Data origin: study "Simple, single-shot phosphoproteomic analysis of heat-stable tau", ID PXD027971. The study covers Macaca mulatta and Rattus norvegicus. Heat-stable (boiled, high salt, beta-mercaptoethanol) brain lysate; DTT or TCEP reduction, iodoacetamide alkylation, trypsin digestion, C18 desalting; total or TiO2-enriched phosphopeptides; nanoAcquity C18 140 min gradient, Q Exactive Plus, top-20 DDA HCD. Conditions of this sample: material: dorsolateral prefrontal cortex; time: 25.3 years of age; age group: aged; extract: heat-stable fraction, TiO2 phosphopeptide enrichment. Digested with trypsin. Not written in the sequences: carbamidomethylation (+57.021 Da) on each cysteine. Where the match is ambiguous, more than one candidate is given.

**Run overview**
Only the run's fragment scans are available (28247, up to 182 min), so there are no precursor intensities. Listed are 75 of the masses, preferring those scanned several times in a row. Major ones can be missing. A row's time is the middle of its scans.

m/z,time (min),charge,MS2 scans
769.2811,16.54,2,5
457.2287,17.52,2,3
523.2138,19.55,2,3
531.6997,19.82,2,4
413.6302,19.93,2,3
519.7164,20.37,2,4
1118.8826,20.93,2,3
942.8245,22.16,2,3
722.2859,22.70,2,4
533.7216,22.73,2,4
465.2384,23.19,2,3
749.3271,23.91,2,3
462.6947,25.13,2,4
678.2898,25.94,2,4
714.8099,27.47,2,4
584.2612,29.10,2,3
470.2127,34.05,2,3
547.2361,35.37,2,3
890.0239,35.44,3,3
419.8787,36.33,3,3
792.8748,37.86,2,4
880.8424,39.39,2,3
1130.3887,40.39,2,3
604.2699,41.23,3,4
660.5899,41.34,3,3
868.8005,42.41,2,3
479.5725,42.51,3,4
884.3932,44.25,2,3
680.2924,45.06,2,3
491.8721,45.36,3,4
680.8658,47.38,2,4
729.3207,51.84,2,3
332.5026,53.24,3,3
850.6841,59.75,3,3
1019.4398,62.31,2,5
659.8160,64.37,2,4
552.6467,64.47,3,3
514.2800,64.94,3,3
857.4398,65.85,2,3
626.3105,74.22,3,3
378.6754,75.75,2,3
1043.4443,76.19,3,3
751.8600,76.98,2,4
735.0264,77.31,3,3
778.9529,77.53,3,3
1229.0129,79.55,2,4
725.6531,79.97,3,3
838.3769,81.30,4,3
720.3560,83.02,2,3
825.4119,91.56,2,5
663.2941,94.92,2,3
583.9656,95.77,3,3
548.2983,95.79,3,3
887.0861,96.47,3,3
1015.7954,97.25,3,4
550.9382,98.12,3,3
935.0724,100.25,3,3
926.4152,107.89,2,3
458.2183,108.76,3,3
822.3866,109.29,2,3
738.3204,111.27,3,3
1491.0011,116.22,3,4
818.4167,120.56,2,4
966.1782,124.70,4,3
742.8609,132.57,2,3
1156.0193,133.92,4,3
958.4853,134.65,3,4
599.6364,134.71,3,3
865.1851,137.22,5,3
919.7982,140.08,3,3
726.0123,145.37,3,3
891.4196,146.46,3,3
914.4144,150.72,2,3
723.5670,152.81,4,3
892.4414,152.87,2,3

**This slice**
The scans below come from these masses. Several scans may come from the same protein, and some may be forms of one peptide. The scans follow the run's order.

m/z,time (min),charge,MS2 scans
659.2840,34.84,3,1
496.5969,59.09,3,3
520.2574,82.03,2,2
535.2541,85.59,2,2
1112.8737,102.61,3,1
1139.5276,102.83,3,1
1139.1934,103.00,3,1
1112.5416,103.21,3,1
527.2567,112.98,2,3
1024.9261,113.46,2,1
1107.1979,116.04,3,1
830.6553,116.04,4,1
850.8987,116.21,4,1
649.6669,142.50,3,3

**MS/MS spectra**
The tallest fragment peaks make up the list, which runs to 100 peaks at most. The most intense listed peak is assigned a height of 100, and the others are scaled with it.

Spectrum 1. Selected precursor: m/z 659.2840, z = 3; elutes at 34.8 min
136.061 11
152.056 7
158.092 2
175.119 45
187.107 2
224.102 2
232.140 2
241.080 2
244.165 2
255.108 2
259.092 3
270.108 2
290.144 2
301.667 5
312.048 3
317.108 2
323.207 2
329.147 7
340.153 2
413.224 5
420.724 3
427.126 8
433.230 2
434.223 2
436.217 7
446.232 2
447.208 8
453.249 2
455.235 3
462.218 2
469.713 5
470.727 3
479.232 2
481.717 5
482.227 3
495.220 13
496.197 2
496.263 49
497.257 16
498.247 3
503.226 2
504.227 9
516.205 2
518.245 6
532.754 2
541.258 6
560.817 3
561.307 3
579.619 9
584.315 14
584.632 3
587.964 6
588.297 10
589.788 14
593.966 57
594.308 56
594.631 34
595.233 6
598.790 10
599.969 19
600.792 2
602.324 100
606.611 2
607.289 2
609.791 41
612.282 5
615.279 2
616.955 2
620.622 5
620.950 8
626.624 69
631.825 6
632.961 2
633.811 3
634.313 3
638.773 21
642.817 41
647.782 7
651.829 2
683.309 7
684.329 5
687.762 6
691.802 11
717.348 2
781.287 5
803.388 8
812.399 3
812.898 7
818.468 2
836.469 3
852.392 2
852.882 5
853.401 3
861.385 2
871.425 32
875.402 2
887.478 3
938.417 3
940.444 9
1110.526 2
Likeliest peptide: none found

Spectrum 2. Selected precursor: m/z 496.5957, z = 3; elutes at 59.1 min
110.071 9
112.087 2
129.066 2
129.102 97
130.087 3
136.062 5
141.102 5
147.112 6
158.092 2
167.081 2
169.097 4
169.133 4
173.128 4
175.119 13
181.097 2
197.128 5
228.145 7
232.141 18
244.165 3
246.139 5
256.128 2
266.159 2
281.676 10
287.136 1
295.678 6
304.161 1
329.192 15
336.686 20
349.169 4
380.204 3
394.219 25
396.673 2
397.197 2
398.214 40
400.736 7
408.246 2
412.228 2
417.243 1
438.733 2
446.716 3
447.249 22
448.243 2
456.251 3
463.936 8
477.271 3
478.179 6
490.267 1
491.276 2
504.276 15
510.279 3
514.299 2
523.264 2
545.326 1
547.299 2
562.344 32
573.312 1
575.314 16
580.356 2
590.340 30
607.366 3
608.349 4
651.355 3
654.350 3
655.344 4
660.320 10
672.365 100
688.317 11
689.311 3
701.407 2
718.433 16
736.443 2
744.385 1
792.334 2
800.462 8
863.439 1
Likeliest peptide: RAPS[+79.9663]PVKPASLER (99%)
Protein: SH3 and multiple ankyrin repeat domains protein 3 (SHANK3, F7G443)
Marked peaks: y1 +R (175.119); y2 +E (304.161); y3 +L (417.243); y4 +S (504.276); y5 +A (575.314); y6 +P (672.365); y6++ (336.686); y7 +K (800.462); y7++ (400.736); b2 +RA (228.145); b6 (688.317); y1-NH3 (158.092); y2-NH3 (287.136); y6-H2O (654.350); y6-NH3 (655.344); b4-H3PO4 (394.219); b5-H3PO4 (491.276); b5-H3PO4++ (246.139); b6-H3PO4 (590.340); b7-H3PO4 (718.433); b8-H3PO4++ (408.246); b12-H3PO4++ (608.349); a6 (660.320); precursor-H3PO4+++ (463.936); precursor++ (744.385); internal AP-CO (141.102); internal AP (169.097); internal PV-CO (169.133); internal PV (197.128); internal PAS (256.128); imm(R-NH3) (112.087)

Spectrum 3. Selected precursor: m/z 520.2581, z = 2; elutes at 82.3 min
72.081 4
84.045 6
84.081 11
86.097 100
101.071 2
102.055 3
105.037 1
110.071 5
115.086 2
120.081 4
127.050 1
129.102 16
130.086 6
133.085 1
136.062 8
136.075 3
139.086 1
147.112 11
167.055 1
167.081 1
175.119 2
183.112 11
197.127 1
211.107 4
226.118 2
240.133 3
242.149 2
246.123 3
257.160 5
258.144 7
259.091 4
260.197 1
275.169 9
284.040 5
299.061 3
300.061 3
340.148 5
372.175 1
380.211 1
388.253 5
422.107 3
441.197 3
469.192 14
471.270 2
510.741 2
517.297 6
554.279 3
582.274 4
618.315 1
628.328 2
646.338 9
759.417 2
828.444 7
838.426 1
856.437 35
Likeliest peptide: IS[+79.9663]LEEQLK (99%)
Protein: Rab GTPase-binding effector protein 1 (RABEP1, H9ESF8)
Marked peaks: y1 +K (147.112); y2 +L (260.197); y3 +Q (388.253); y4 +E (517.297); y5 +E (646.338); y6 +L (759.417); y6++ (380.211); y1-H2O (129.102); y1-NH3 (130.086); y5-H2O (628.328); y7-H3PO4 (828.444); b2-H3PO4 (183.112); b5-H3PO4 (554.279); precursor-H3PO4++ (471.270); internal QL (242.149); internal EE (259.091); internal LEE (372.175); imm(E-H2O) (84.045); imm(K-NH3) (84.081); imm(L/I) (86.097); imm(Q) (101.071); imm(E) (102.055)

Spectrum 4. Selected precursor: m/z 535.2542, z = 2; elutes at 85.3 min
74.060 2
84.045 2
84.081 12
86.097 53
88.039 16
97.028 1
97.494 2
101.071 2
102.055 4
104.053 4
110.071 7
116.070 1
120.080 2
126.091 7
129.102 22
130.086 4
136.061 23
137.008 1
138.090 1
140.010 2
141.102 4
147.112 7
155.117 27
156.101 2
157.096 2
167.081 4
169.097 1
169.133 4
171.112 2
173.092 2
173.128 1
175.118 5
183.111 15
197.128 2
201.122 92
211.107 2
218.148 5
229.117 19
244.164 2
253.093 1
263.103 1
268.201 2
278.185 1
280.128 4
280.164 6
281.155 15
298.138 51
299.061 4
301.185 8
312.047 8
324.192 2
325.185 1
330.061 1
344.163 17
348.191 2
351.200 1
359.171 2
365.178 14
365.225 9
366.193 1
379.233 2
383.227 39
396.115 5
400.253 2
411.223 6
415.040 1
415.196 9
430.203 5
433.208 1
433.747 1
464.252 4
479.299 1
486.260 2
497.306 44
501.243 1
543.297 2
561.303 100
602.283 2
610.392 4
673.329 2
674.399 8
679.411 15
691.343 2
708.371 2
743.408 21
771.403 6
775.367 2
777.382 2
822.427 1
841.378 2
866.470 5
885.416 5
Likeliest peptide: DLS[+79.9663]LPVM[+15.9949]AK (99%)
Protein: Paternally-expressed gene 3 protein (EGK_11120, G7NNX9)
Marked peaks: y1 +K (147.112); y2 +A (218.148); y4 +VM[+15.9949] (464.252); y5 +P (561.303); y5++ (281.155); y7 +S[+79.9663]L (841.378); b2 +DL (229.117); b3 +S[+79.9663] (396.115); y1-H2O (129.102); y1-NH3 (130.086); y3-CH4SO (301.185); y4-CH4SO (400.253); y5-CH4SO (497.306); y6-CH4SO (610.392); y7-H3PO4 (743.408); y7-CH4SO (777.382); b2-H2O (211.107); b3-H3PO4 (298.138); b4-H3PO4 (411.223); a1 (88.039); a2 (201.122); precursor-H3PO4++ (486.260); internal PV-CO (169.133); internal PV (197.128); internal PVM[+15.9949] (344.163); internal PVM[+15.9949]A (415.196); imm(K-NH3) (84.081); imm(L/I) (86.097); imm(M) (104.053)

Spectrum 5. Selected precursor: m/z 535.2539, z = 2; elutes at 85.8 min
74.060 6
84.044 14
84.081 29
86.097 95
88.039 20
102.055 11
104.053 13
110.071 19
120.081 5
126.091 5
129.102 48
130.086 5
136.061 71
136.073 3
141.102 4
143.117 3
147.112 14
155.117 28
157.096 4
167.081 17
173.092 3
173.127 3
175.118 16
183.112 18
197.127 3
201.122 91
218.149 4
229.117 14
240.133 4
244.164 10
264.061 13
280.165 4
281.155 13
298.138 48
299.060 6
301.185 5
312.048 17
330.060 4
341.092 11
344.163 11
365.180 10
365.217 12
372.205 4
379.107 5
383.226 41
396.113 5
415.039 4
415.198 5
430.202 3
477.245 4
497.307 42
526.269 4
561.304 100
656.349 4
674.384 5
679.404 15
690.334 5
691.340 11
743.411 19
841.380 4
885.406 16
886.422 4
The same precursor as scan 4. Recurring here: that scan's b2, b3, y1, y2, y5, y5++ and y7.
Likeliest peptide: DLS[+79.9663]LPVM[+15.9949]AK (99%)
Protein: Paternally-expressed gene 3 protein (EGK_11120, G7NNX9)
Marked peaks: y1 +K (147.112); y2 +A (218.149); y3 +M[+15.9949] (365.180); y5 +PV (561.304); y5++ (281.155); y6 +L (674.384); y7 +S[+79.9663] (841.380); b2 +DL (229.117); b3 +S[+79.9663] (396.113); y1-H2O (129.102); y1-NH3 (130.086); y3-CH4SO (301.185); y5-CH4SO (497.307); y7-H3PO4 (743.411); y7-H3PO4++ (372.205); b3-H3PO4 (298.138); a1 (88.039); a2 (201.122); internal PV (197.127); internal PVM[+15.9949] (344.163); internal PVM[+15.9949]A (415.198); imm(K-NH3) (84.081); imm(L/I) (86.097); imm(M) (104.053)

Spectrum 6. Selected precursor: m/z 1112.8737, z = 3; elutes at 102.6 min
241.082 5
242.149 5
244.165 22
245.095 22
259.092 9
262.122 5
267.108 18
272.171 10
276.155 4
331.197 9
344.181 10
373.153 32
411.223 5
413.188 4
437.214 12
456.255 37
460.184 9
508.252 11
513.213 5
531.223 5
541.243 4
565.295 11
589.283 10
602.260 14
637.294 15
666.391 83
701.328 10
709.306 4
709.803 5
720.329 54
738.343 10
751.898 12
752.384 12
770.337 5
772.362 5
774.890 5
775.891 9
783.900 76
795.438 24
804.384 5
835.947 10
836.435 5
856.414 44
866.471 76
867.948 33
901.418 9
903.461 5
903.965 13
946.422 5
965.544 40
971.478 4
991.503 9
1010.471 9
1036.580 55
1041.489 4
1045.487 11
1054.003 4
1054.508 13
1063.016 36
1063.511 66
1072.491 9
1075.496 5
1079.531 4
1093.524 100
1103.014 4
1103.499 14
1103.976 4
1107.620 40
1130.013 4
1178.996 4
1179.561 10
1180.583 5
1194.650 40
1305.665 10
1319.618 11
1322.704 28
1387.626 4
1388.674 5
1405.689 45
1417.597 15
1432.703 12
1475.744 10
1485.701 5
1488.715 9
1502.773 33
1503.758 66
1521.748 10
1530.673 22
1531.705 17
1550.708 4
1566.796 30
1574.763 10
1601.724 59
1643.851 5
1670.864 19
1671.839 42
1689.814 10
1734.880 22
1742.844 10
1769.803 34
Likeliest peptide: LAGAEEERPGT[+79.9663]PELAPAPM[+15.9949]QSAAVAEPLPSPR picked at isotope +1 (70%) or LAGAEEERPGT[+79.9663]PELAPAP[+15.9949]MQSAAVAEPLPSPR picked at isotope +1 (25%)
The site of the modification is ambiguous.
Protein: SH3 and multiple ankyrin repeat domains protein 3 (SHANK3, F7G443)
Marked peaks under the best match: y2 +PR (272.171); y4 +PS (456.255); y6 +PL (666.391); y7 +E (795.438); y8 +A (866.471); y9 +V (965.544); y10 +A (1036.580); y11 +A (1107.620); y12 +S (1194.650); y13 +Q (1322.704); y15 +PM[+15.9949] (1566.796); y15++ (783.900); y17 +PA (1734.880); y17++ (867.948); y18++ +A (903.461); b3 +LAG (242.149); b8 (856.414); b13 (1417.597); b13++ (709.306); b14 +L (1530.673); b15 +A (1601.724); b17 +PA (1769.803); y13-NH3 (1305.665); y15-CH4SO++ (751.898); y15-H2O++ (774.890); y17-CH4SO++ (835.947); b11-H3PO4 (1093.524); b13-H3PO4 (1319.618); b14-H3PO4 (1432.703); b15-H3PO4 (1503.758); b15-H3PO4++ (752.384); b17-H3PO4 (1671.839); internal EE-H2O (241.082); internal PM[+15.9949] (245.095); internal EE (259.092); internal PM[+15.9949]Q (373.153); internal PELA (411.223); internal PAPM[+15.9949] (413.188); internal PM[+15.9949]QS (460.184); internal PM[+15.9949]QSA (531.223); internal PAPM[+15.9949]Q (541.243); internal PM[+15.9949]QSAA (602.260); b13++ isotope (709.803); y18++ isotope (903.965)

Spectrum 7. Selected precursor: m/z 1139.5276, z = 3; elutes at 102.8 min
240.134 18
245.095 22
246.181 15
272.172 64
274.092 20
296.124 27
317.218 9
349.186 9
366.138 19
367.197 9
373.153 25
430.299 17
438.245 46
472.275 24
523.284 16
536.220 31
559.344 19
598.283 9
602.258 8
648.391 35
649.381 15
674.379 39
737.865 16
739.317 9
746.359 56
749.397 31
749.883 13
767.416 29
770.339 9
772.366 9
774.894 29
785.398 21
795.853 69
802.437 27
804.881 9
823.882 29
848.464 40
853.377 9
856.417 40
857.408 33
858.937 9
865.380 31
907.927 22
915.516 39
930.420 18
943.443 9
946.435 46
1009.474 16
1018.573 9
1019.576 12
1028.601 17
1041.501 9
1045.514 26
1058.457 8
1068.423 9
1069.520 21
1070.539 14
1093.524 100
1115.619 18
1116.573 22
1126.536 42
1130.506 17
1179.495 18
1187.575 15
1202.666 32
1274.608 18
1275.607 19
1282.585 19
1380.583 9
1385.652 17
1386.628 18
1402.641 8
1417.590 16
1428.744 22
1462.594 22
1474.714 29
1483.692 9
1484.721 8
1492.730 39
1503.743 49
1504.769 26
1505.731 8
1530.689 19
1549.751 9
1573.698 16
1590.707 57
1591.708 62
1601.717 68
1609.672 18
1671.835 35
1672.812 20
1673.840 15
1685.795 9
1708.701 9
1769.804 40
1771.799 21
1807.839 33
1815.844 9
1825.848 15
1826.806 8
Likeliest peptide: LAGAEEERPGT[+79.9663]PELAPAPM[+15.9949]QSAAVAEPLPS[+79.9663]PR picked at isotope +1 (80%) or LAGAEEERPGT[+79.9663]PELAPAP[+15.9949]MQSAAVAEPLPS[+79.9663]PR picked at isotope +1 (10%)
The site of the modification is ambiguous.
Protein: SH3 and multiple ankyrin repeat domains protein 3 (SHANK3, F7G443)
Marked peaks under the best match: y2 +PR (272.172); y4 +PS[+79.9663] (536.220); y6 +PL (746.359); y8 +AE (946.435); y9 +V (1045.514); y11 +AA (1187.575); y12 +S (1274.608); y15++ +PM[+15.9949]Q (823.882); y17++ +PA (907.927); y18++ +A (943.443); b8 (856.417); b13 (1417.590); b14 +L (1530.689); b15 +A (1601.717); b17 +PA (1769.804); y4-H3PO4 (438.245); y6-H3PO4 (648.391); y8-H3PO4 (848.464); y10-H3PO4 (1018.573); y13-NH3 (1385.652); y15-H3PO4++ (774.894); y17-H3PO4++ (858.937); b11-H3PO4 (1093.524); b15-H3PO4 (1503.743); b17-H3PO4 (1671.835); internal APA (240.134); internal PM[+15.9949]Q (373.153); internal PM[+15.9949]QSAA (602.258); y10-H3PO4 isotope (1019.576); y12 isotope (1275.607)

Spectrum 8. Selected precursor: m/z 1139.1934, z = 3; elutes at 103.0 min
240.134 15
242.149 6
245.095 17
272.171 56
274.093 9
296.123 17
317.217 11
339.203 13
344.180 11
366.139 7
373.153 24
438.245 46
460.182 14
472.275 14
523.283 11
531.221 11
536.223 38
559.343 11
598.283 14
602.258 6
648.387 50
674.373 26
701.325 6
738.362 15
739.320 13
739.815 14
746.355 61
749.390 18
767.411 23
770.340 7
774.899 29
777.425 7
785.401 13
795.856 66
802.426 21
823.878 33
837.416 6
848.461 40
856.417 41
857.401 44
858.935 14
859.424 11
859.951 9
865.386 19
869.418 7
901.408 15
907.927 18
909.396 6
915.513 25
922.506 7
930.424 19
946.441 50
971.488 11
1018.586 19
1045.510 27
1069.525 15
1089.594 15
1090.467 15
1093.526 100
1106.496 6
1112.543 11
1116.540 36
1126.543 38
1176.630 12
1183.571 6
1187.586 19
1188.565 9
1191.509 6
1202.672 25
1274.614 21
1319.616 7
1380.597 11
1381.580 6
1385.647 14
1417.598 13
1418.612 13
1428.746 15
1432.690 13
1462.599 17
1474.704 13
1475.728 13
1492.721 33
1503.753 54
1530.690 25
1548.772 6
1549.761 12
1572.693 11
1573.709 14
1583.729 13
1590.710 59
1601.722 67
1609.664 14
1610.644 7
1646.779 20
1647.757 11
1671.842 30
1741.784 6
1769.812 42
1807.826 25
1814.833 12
Likeliest peptide: LAGAEEERPGT[+79.9663]PELAPAPM[+15.9949]QSAAVAEPLPS[+79.9663]PR (99%)
Protein: SH3 and multiple ankyrin repeat domains protein 3 (SHANK3, F7G443)
Marked peaks: y2 +PR (272.171); y4 +PS[+79.9663] (536.223); y6 +PL (746.355); y8 +AE (946.441); y9 +V (1045.510); y10 +A (1116.540); y11 +A (1187.586); y12 +S (1274.614); y15 +PM[+15.9949]Q (1646.779); y15++ (823.878); y17 +PA (1814.833); y17++ (907.927); b3 +LAG (242.149); b8 (856.417); b11 +PGT[+79.9663] (1191.509); b13 +PE (1417.598); b14 +L (1530.690); b15 +A (1601.722); b17 +PA (1769.812); b30++ (1572.693); y4-H3PO4 (438.245); y6-H3PO4 (648.387); y7-H3PO4 (777.425); y7-H2O (857.401); y8-H3PO4 (848.461); y11-H3PO4 (1089.594); y12-H3PO4 (1176.630); y13-NH3 (1385.647); y15-H3PO4 (1548.772); y15-H3PO4++ (774.899); y17-H3PO4++ (858.935); b11-H3PO4 (1093.526); b13-H3PO4 (1319.616); b14-H3PO4 (1432.690); b15-H3PO4 (1503.753); b15-H2O (1583.729); b17-H3PO4 (1671.842); b21-NH3++ (1106.496); internal APA (240.134); internal PM[+15.9949] (245.095); internal PM[+15.9949]Q (373.153); internal PM[+15.9949]QS (460.182); internal PM[+15.9949]QSA (531.221); internal PM[+15.9949]QSAA (602.258); b13 isotope (1418.612)

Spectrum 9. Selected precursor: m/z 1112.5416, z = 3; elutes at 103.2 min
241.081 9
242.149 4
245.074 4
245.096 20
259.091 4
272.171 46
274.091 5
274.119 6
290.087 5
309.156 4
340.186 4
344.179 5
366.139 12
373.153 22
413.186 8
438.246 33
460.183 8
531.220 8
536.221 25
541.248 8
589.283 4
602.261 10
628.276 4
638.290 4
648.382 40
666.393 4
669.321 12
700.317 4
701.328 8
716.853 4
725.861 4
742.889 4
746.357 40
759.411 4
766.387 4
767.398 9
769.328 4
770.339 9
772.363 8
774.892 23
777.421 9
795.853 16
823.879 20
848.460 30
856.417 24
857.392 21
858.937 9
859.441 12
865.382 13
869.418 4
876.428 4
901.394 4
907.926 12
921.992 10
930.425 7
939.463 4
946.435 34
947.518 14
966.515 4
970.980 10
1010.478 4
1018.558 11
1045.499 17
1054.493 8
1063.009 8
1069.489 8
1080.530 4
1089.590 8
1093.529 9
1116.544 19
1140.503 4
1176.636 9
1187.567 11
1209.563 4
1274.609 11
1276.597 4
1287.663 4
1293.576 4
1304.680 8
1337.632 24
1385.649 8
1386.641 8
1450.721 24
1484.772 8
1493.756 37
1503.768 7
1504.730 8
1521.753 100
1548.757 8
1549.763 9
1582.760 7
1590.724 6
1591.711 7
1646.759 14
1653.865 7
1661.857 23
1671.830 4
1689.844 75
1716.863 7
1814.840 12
Compared with scan 8, this peptide measures about 79.96 Da lighter. The peaks in common include scan 8's y9, y10, y11, y12, y15, y15++, y17 and y17++. Shifted by that mass: that scan's b13 to 1337.632, b14 to 1450.721, b15 to 1521.753, b17 to 1689.844.
Likeliest peptide: LAGAEEERPGTPELAPAPM[+15.9949]QSAAVAEPLPS[+79.9663]PR (99%)
Protein: SH3 and multiple ankyrin repeat domains protein 3 (SHANK3, F7G443)
Marked peaks: y2 +PR (272.171); y4 +PS[+79.9663] (536.221); y6 +PL (746.357); y8 +AE (946.435); y9 +V (1045.499); y10 +A (1116.544); y11 +A (1187.567); y12 +S (1274.609); y15 +PM[+15.9949]Q (1646.759); y15++ (823.879); y17 +PA (1814.840); y17++ (907.926); b3 +LAG (242.149); b7 (700.317); b8 +R (856.417); b10 +PG (1010.478); b13 +TPE (1337.632); b13++ (669.321); b14 +L (1450.721); b14++ (725.861); b15 +A (1521.753); b17 +PA (1689.844); y4-H3PO4 (438.246); y6-H3PO4 (648.382); y7-H3PO4 (777.421); y7-H2O (857.392); y8-H3PO4 (848.460); y9-H3PO4 (947.518); y10-H3PO4 (1018.558); y11-H3PO4 (1089.590); y12-H3PO4 (1176.636); y13-H3PO4 (1304.680); y13-NH3 (1385.649); y15-CH4SO (1582.760); y15-H3PO4++ (774.892); y17-H3PO4 (1716.863); y17-H3PO4++ (858.937); b11-H2O (1093.529); b14-H2O++ (716.853); b15-NH3 (1504.730); b17-H2O (1671.830); a15 (1493.756); internal EE-H2O (241.081); internal PM[+15.9949] (245.096); internal EE (259.091); internal PEL (340.186); internal PM[+15.9949]Q (373.153); internal PAPM[+15.9949] (413.186); internal PM[+15.9949]QS (460.183); internal PM[+15.9949]QSA (531.220); internal PM[+15.9949]QSAA (602.261); internal PAPM[+15.9949]QS (628.276); y17-H3PO4++ isotope (859.441); y13-NH3 isotope (1386.641)

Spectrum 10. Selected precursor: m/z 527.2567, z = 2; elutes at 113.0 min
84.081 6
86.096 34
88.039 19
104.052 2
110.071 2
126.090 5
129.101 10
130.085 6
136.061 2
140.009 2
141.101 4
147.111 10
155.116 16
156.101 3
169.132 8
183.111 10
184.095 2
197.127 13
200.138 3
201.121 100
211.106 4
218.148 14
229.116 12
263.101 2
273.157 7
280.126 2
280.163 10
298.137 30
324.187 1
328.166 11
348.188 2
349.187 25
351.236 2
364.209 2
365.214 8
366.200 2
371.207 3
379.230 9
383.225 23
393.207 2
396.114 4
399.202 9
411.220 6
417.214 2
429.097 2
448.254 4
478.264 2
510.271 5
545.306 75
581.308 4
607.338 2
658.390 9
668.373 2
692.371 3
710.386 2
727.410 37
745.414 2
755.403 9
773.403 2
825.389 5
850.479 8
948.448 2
Compared with scan 5, the neutral mass is about 15.99 Da lighter. Shared peaks include that scan's b2, b3, y1 and y2. Shifted by that mass, divided by the ion's charge: that scan's y3 to 349.187, y5 to 545.306, y5++ to 273.157, y6 to 658.390, y7 to 825.389.
Likeliest peptide: DLS[+79.9663]LPVMAK (99%)
Protein: Paternally-expressed gene 3 protein (EGK_11120, G7NNX9)
Marked peaks: y1 +K (147.111); y2 +A (218.148); y3 +M (349.187); y4 +V (448.254); y5 +P (545.306); y5++ (273.157); y6 +L (658.390); y7 +S[+79.9663] (825.389); b2 +DL (229.116); b3 +S[+79.9663] (396.114); y1-H2O (129.101); y1-NH3 (130.085); y2-H2O (200.138); y7-H3PO4 (727.410); y7-H3PO4++ (364.209); b2-H2O (211.106); b3-H3PO4 (298.137); b4-H3PO4 (411.220); b6-H3PO4 (607.338); a1 (88.039); a2 (201.121); precursor-H3PO4++ (478.264); internal PV-CO (169.132); internal PV (197.127); internal PVM (328.166); internal PVMA (399.202); imm(K-NH3) (84.081); imm(L/I) (86.096); imm(M) (104.052)

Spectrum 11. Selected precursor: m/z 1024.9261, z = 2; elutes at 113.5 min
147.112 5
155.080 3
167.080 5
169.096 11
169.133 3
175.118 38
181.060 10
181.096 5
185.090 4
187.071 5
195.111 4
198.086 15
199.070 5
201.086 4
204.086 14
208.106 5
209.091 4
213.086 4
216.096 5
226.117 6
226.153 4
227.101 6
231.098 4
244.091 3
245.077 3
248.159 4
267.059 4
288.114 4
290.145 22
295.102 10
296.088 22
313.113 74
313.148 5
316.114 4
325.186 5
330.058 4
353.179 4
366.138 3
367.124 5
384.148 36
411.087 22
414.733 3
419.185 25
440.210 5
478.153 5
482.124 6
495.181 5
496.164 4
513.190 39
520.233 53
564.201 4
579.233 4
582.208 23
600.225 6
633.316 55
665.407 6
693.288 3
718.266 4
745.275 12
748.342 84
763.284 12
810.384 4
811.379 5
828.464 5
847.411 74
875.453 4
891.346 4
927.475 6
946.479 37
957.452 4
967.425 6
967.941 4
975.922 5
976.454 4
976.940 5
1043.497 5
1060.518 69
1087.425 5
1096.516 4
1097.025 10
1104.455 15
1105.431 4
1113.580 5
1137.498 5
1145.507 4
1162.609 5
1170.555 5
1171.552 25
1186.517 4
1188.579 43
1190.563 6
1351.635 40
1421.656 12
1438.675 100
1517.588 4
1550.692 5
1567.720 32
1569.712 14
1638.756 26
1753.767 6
Likeliest peptide: S[+79.9663]QDAESYQNVVDLTEDR (99%)
Protein: Paternally-expressed gene 3 protein (EGK_11120, G7NNX9)
Marked peaks: y1 +R (175.118); y2 +D (290.145); y3 +E (419.185); y4 +T (520.233); y5 +L (633.316); y6 +D (748.342); y7 +V (847.411); y8 +V (946.479); y9 +N (1060.518); y10 +Q (1188.579); y11 +Y (1351.635); y12 +S (1438.675); y13 +E (1567.720); y14 +A (1638.756); y15 +D (1753.767); b3 +S[+79.9663]QD (411.087); b4 +A (482.124); y9-NH3 (1043.497); y10-H2O (1170.555); y10-NH3 (1171.552); y12-NH3 (1421.656); y13-NH3 (1550.692); b2-H3PO4 (198.086); b3-H3PO4 (313.113); b4-H3PO4 (384.148); b5-H3PO4 (513.190); b6-H3PO4 (600.225); b7-H3PO4 (763.284); b8-H3PO4 (891.346); b10-H3PO4 (1104.455); precursor-H3PO4++ (975.922); internal DA (187.071); internal AE (201.086); internal TE-H2O (213.086); internal QD-CO (216.096); internal TE (231.098); internal QD (244.091); internal ED (245.077); internal DAE (316.114)

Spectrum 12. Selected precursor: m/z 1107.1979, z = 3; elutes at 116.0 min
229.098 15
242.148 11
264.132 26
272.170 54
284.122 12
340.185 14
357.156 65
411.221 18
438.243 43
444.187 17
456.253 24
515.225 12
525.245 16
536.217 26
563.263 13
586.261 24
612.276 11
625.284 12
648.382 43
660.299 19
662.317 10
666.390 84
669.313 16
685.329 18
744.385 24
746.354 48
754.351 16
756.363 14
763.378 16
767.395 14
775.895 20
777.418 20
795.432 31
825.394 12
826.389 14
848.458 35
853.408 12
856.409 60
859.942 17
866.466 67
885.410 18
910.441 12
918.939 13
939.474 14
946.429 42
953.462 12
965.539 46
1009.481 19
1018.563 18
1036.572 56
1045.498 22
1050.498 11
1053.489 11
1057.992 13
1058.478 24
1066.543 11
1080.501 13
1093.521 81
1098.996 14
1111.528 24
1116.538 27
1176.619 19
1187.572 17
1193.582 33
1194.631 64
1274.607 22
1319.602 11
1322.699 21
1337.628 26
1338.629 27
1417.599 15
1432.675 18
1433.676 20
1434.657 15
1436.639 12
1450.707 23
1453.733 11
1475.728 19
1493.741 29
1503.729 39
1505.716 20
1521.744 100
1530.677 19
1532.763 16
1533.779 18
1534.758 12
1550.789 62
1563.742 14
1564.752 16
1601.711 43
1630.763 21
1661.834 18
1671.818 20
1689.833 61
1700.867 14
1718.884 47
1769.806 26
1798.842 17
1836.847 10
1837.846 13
Against scan 9, the neutral mass is about 16.03 Da lighter. Shared peaks include scan 9's b3, b8 and y2.
Likeliest peptide: LAGAEEERPGT[+79.9663]PELAPAPMQSAAVAEPLPSPR (85%)
Protein: SH3 and multiple ankyrin repeat domains protein 3 (SHANK3, F7G443)
Marked peaks: y2 +PR (272.170); y4 +PS (456.253); y6 +PL (666.390); y7 +E (795.432); y8 +A (866.466); y9 +V (965.539); y10 +A (1036.572); y12 +SA (1194.631); y13 +Q (1322.699); y14 +M (1453.733); y15 +P (1550.789); y15++ (775.895); y17 +PA (1718.884); y17++ (859.942); b3 +LAG (242.148); b8 (856.409); b9 +P (953.462); b13 (1417.599); b14 +L (1530.677); b15 +A (1601.711); b17 +PA (1769.806); b17++ (885.410); b28++ (1432.675); y4-H2O (438.243); y6-H2O (648.382); y7-H2O (777.418); y8-H2O (848.458); y10-H2O (1018.563); y12-H2O (1176.619); y15-H2O (1532.763); y15-NH3 (1533.779); y15-NH3++ (767.395); y17-H2O (1700.867); b11-H3PO4 (1093.521); b13-H3PO4 (1319.602); b15-H3PO4 (1503.729); b17-H3PO4 (1671.818); b30-H3PO4++ (1475.728); internal PM (229.098); internal PEL (340.185); internal PMQ (357.156); internal PELA (411.221); internal PMQS (444.187); internal PMQSA (515.225); internal PAPMQ (525.245); internal PMQSAA (586.261); internal PAPMQS (612.276)

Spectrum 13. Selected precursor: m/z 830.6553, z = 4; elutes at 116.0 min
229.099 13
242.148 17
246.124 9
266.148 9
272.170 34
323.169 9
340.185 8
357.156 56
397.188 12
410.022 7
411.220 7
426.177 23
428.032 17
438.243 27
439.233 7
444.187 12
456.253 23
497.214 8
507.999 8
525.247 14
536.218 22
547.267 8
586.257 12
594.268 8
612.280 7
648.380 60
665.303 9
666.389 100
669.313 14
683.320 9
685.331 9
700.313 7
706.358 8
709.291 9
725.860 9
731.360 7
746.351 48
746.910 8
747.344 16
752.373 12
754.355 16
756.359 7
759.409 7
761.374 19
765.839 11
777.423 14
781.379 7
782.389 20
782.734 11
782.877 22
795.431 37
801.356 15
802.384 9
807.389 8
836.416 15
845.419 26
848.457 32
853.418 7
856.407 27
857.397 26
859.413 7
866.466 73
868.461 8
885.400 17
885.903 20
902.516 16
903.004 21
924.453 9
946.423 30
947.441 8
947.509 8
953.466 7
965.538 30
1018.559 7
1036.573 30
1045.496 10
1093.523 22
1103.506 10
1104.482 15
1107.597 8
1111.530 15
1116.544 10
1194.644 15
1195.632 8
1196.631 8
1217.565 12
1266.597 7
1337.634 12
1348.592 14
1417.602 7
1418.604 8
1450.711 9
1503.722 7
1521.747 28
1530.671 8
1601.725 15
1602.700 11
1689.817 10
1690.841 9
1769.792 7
The same neutral mass as scan 12, in a different charge state and at about the same time. Recurring here: that scan's y2, y4, y6, y7, y8, y9, y10 and y12.
Likeliest peptide: LAGAEEERPGT[+79.9663]PELAPAPMQSAAVAEPLPSPR (85%) or LAGAEEERPGTPELAPAPMQS[+79.9663]AAVAEPLPSPR (10%)
The site of the modification is ambiguous.
Protein: SH3 and multiple ankyrin repeat domains protein 3 (SHANK3, F7G443)
Marked peaks under the best match: y2 +PR (272.170); y4 +PS (456.253); y6 +PL (666.389); y7 +E (795.431); y8 +A (866.466); y9 +V (965.538); y10 +A (1036.573); y11 +A (1107.597); y12 +S (1194.644); y31++++ (802.384); b3 +LAG (242.148); b7 (700.313); b8 +R (856.407); b9 +P (953.466); b13 (1417.602); b13++ (709.291); b14 +L (1530.671); b14++ (765.839); b15 +A (1601.725); b15++ (801.356); b17 +PA (1769.792); b17++ (885.400); y4-H2O (438.243); y4-NH3 (439.233); y6-H2O (648.380); y7-H2O (777.423); y8-H2O (848.457); y9-H2O (947.509); y10-H2O (1018.559); b11-H3PO4 (1093.523); b11-H3PO4++ (547.267); b15-H3PO4 (1503.722); b15-H3PO4++ (752.373); b17-H3PO4++ (836.416); internal PM (229.099); internal PAP (266.148); internal PEL (340.185); internal PMQ (357.156); internal PAPM (397.188); internal PELA (411.220); internal PMQS (444.187); internal PAPMQ (525.247); internal PMQSAA (586.257); internal PAPMQS (612.280); b17++ isotope (885.903); b13 isotope (1418.604)

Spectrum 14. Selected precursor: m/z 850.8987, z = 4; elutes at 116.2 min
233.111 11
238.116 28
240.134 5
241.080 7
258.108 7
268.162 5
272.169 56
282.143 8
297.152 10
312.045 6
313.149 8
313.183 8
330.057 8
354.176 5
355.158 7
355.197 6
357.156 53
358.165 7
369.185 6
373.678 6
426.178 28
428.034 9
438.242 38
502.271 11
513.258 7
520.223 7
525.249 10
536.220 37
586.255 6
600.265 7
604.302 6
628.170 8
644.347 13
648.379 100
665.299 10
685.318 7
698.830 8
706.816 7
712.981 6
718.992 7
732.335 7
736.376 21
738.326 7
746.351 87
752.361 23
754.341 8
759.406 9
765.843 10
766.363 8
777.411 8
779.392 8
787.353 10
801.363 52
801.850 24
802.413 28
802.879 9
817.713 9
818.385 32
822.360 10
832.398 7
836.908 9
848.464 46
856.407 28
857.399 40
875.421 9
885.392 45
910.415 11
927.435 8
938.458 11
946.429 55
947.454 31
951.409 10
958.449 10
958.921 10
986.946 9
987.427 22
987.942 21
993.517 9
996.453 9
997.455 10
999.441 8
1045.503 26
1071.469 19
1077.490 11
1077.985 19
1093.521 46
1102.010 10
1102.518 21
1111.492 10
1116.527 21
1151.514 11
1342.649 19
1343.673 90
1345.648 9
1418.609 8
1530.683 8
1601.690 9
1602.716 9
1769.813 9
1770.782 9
Likeliest peptide: LAGAEEERPGT[+79.9663]PELAPAPMQSAAVAEPLPS[+79.9663]PR picked at isotope +1 (90%)
Protein: SH3 and multiple ankyrin repeat domains protein 3 (SHANK3, F7G443)
Marked peaks: y2 +PR (272.169); y4 +PS[+79.9663] (536.220); y6 +PL (746.351); y6++ (373.678); y8 +AE (946.429); y9 +V (1045.503); y10 +A (1116.527); b4 (313.183); b8 (856.407); b14 (1530.683); b14++ (765.843); b15 +A (1601.690); b15++ (801.363); b17 +PA (1769.813); b17++ (885.392); b19++ +PM (999.441); y4-H3PO4 (438.242); y6-H3PO4 (648.379); y7-H3PO4 (777.411); y7-H2O (857.399); y8-H3PO4 (848.464); y16-H3PO4++ (802.413); b11-H3PO4 (1093.521); b15-H3PO4++ (752.361); internal APA (240.134); internal GAE (258.108); internal PMQ (357.156); internal PMQSAA (586.255)

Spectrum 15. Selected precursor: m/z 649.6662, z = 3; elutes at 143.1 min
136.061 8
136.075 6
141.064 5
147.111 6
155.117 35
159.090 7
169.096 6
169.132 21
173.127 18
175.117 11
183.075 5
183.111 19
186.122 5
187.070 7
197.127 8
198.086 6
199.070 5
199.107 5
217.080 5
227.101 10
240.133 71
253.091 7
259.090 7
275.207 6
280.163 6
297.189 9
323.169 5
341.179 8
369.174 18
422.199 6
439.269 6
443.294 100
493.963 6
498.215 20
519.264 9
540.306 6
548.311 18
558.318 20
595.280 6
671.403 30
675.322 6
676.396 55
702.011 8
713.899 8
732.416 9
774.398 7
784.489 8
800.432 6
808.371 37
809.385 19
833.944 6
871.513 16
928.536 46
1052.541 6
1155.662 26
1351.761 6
Likeliest peptide: S[+79.9663]LGEEPVGGLGSLLDPAKK (99%)
Protein: SH3 and multiple ankyrin repeat domains protein 3 (SHANK3, F7G443)
Marked peaks: y1 +K (147.111); y2 +K (275.207); y4 +PA (443.294); y5 +D (558.318); y6 +L (671.403); y7 +L (784.489); y8 +S (871.513); y9 +G (928.536); y12 +GGL (1155.662); y14++ +PV (676.396); y17++ +GEE (833.944); y5-H2O (540.306); b2-H3PO4 (183.111); b3-H3PO4 (240.133); b4-H3PO4 (369.174); b5-H3PO4 (498.215); b9-H3PO4 (808.371); a2 (253.091); internal PA (169.096); internal PV-CO (169.132); internal GE (187.070); internal PV (197.127); internal EP-CO (199.107); internal EP (227.101); internal EE (259.090); internal PAK (297.189)

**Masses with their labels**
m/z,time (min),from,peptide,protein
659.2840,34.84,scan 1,unknown,-
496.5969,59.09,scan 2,RAPS[+79.9663]PVKPASLER,SHANK3
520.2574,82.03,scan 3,IS[+79.9663]LEEQLK,RABEP1
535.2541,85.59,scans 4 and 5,DLS[+79.9663]LPVM[+15.9949]AK,Paternally-expressed gene 3 protein (G7NNX9)
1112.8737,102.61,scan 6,LAGAEEERPGT[+79.9663]PELAPAPM[+15.9949]QSAAVAEPLPSPR picked at isotope +1 (site uncertain),SHANK3
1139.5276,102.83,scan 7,LAGAEEERPGT[+79.9663]PELAPAPM[+15.9949]QSAAVAEPLPS[+79.9663]PR picked at isotope +1 (site uncertain),SHANK3
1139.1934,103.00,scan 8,LAGAEEERPGT[+79.9663]PELAPAPM[+15.9949]QSAAVAEPLPS[+79.9663]PR,SHANK3
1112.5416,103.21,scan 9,LAGAEEERPGTPELAPAPM[+15.9949]QSAAVAEPLPS[+79.9663]PR,SHANK3
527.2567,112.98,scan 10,DLS[+79.9663]LPVMAK,Paternally-expressed gene 3 protein (G7NNX9)
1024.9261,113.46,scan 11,S[+79.9663]QDAESYQNVVDLTEDR,Paternally-expressed gene 3 protein (G7NNX9)
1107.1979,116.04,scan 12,LAGAEEERPGT[+79.9663]PELAPAPMQSAAVAEPLPSPR,SHANK3
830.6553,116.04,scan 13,LAGAEEERPGT[+79.9663]PELAPAPMQSAAVAEPLPSPR (site uncertain),SHANK3
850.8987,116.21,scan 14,LAGAEEERPGT[+79.9663]PELAPAPMQSAAVAEPLPS[+79.9663]PR picked at isotope +1,SHANK3
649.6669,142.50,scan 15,S[+79.9663]LGEEPVGGLGSLLDPAKK,SHANK3

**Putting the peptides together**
- Scans 2, 6, 7, 8, 9, 12, 13, 14 and 15: 3 peptides of SH3 and multiple ankyrin repeat domains protein 3 (SHANK3, F7G443). These scans cover residues 1223-1254, 1509-1527 and 1573-1585 of its 1730 residues.
- Scans 4, 5, 10 and 11: 2 peptides of Paternally-expressed gene 3 protein (EGK_11120, G7NNX9). These scans cover residues 192-200 and 220-236 of its 1476 residues.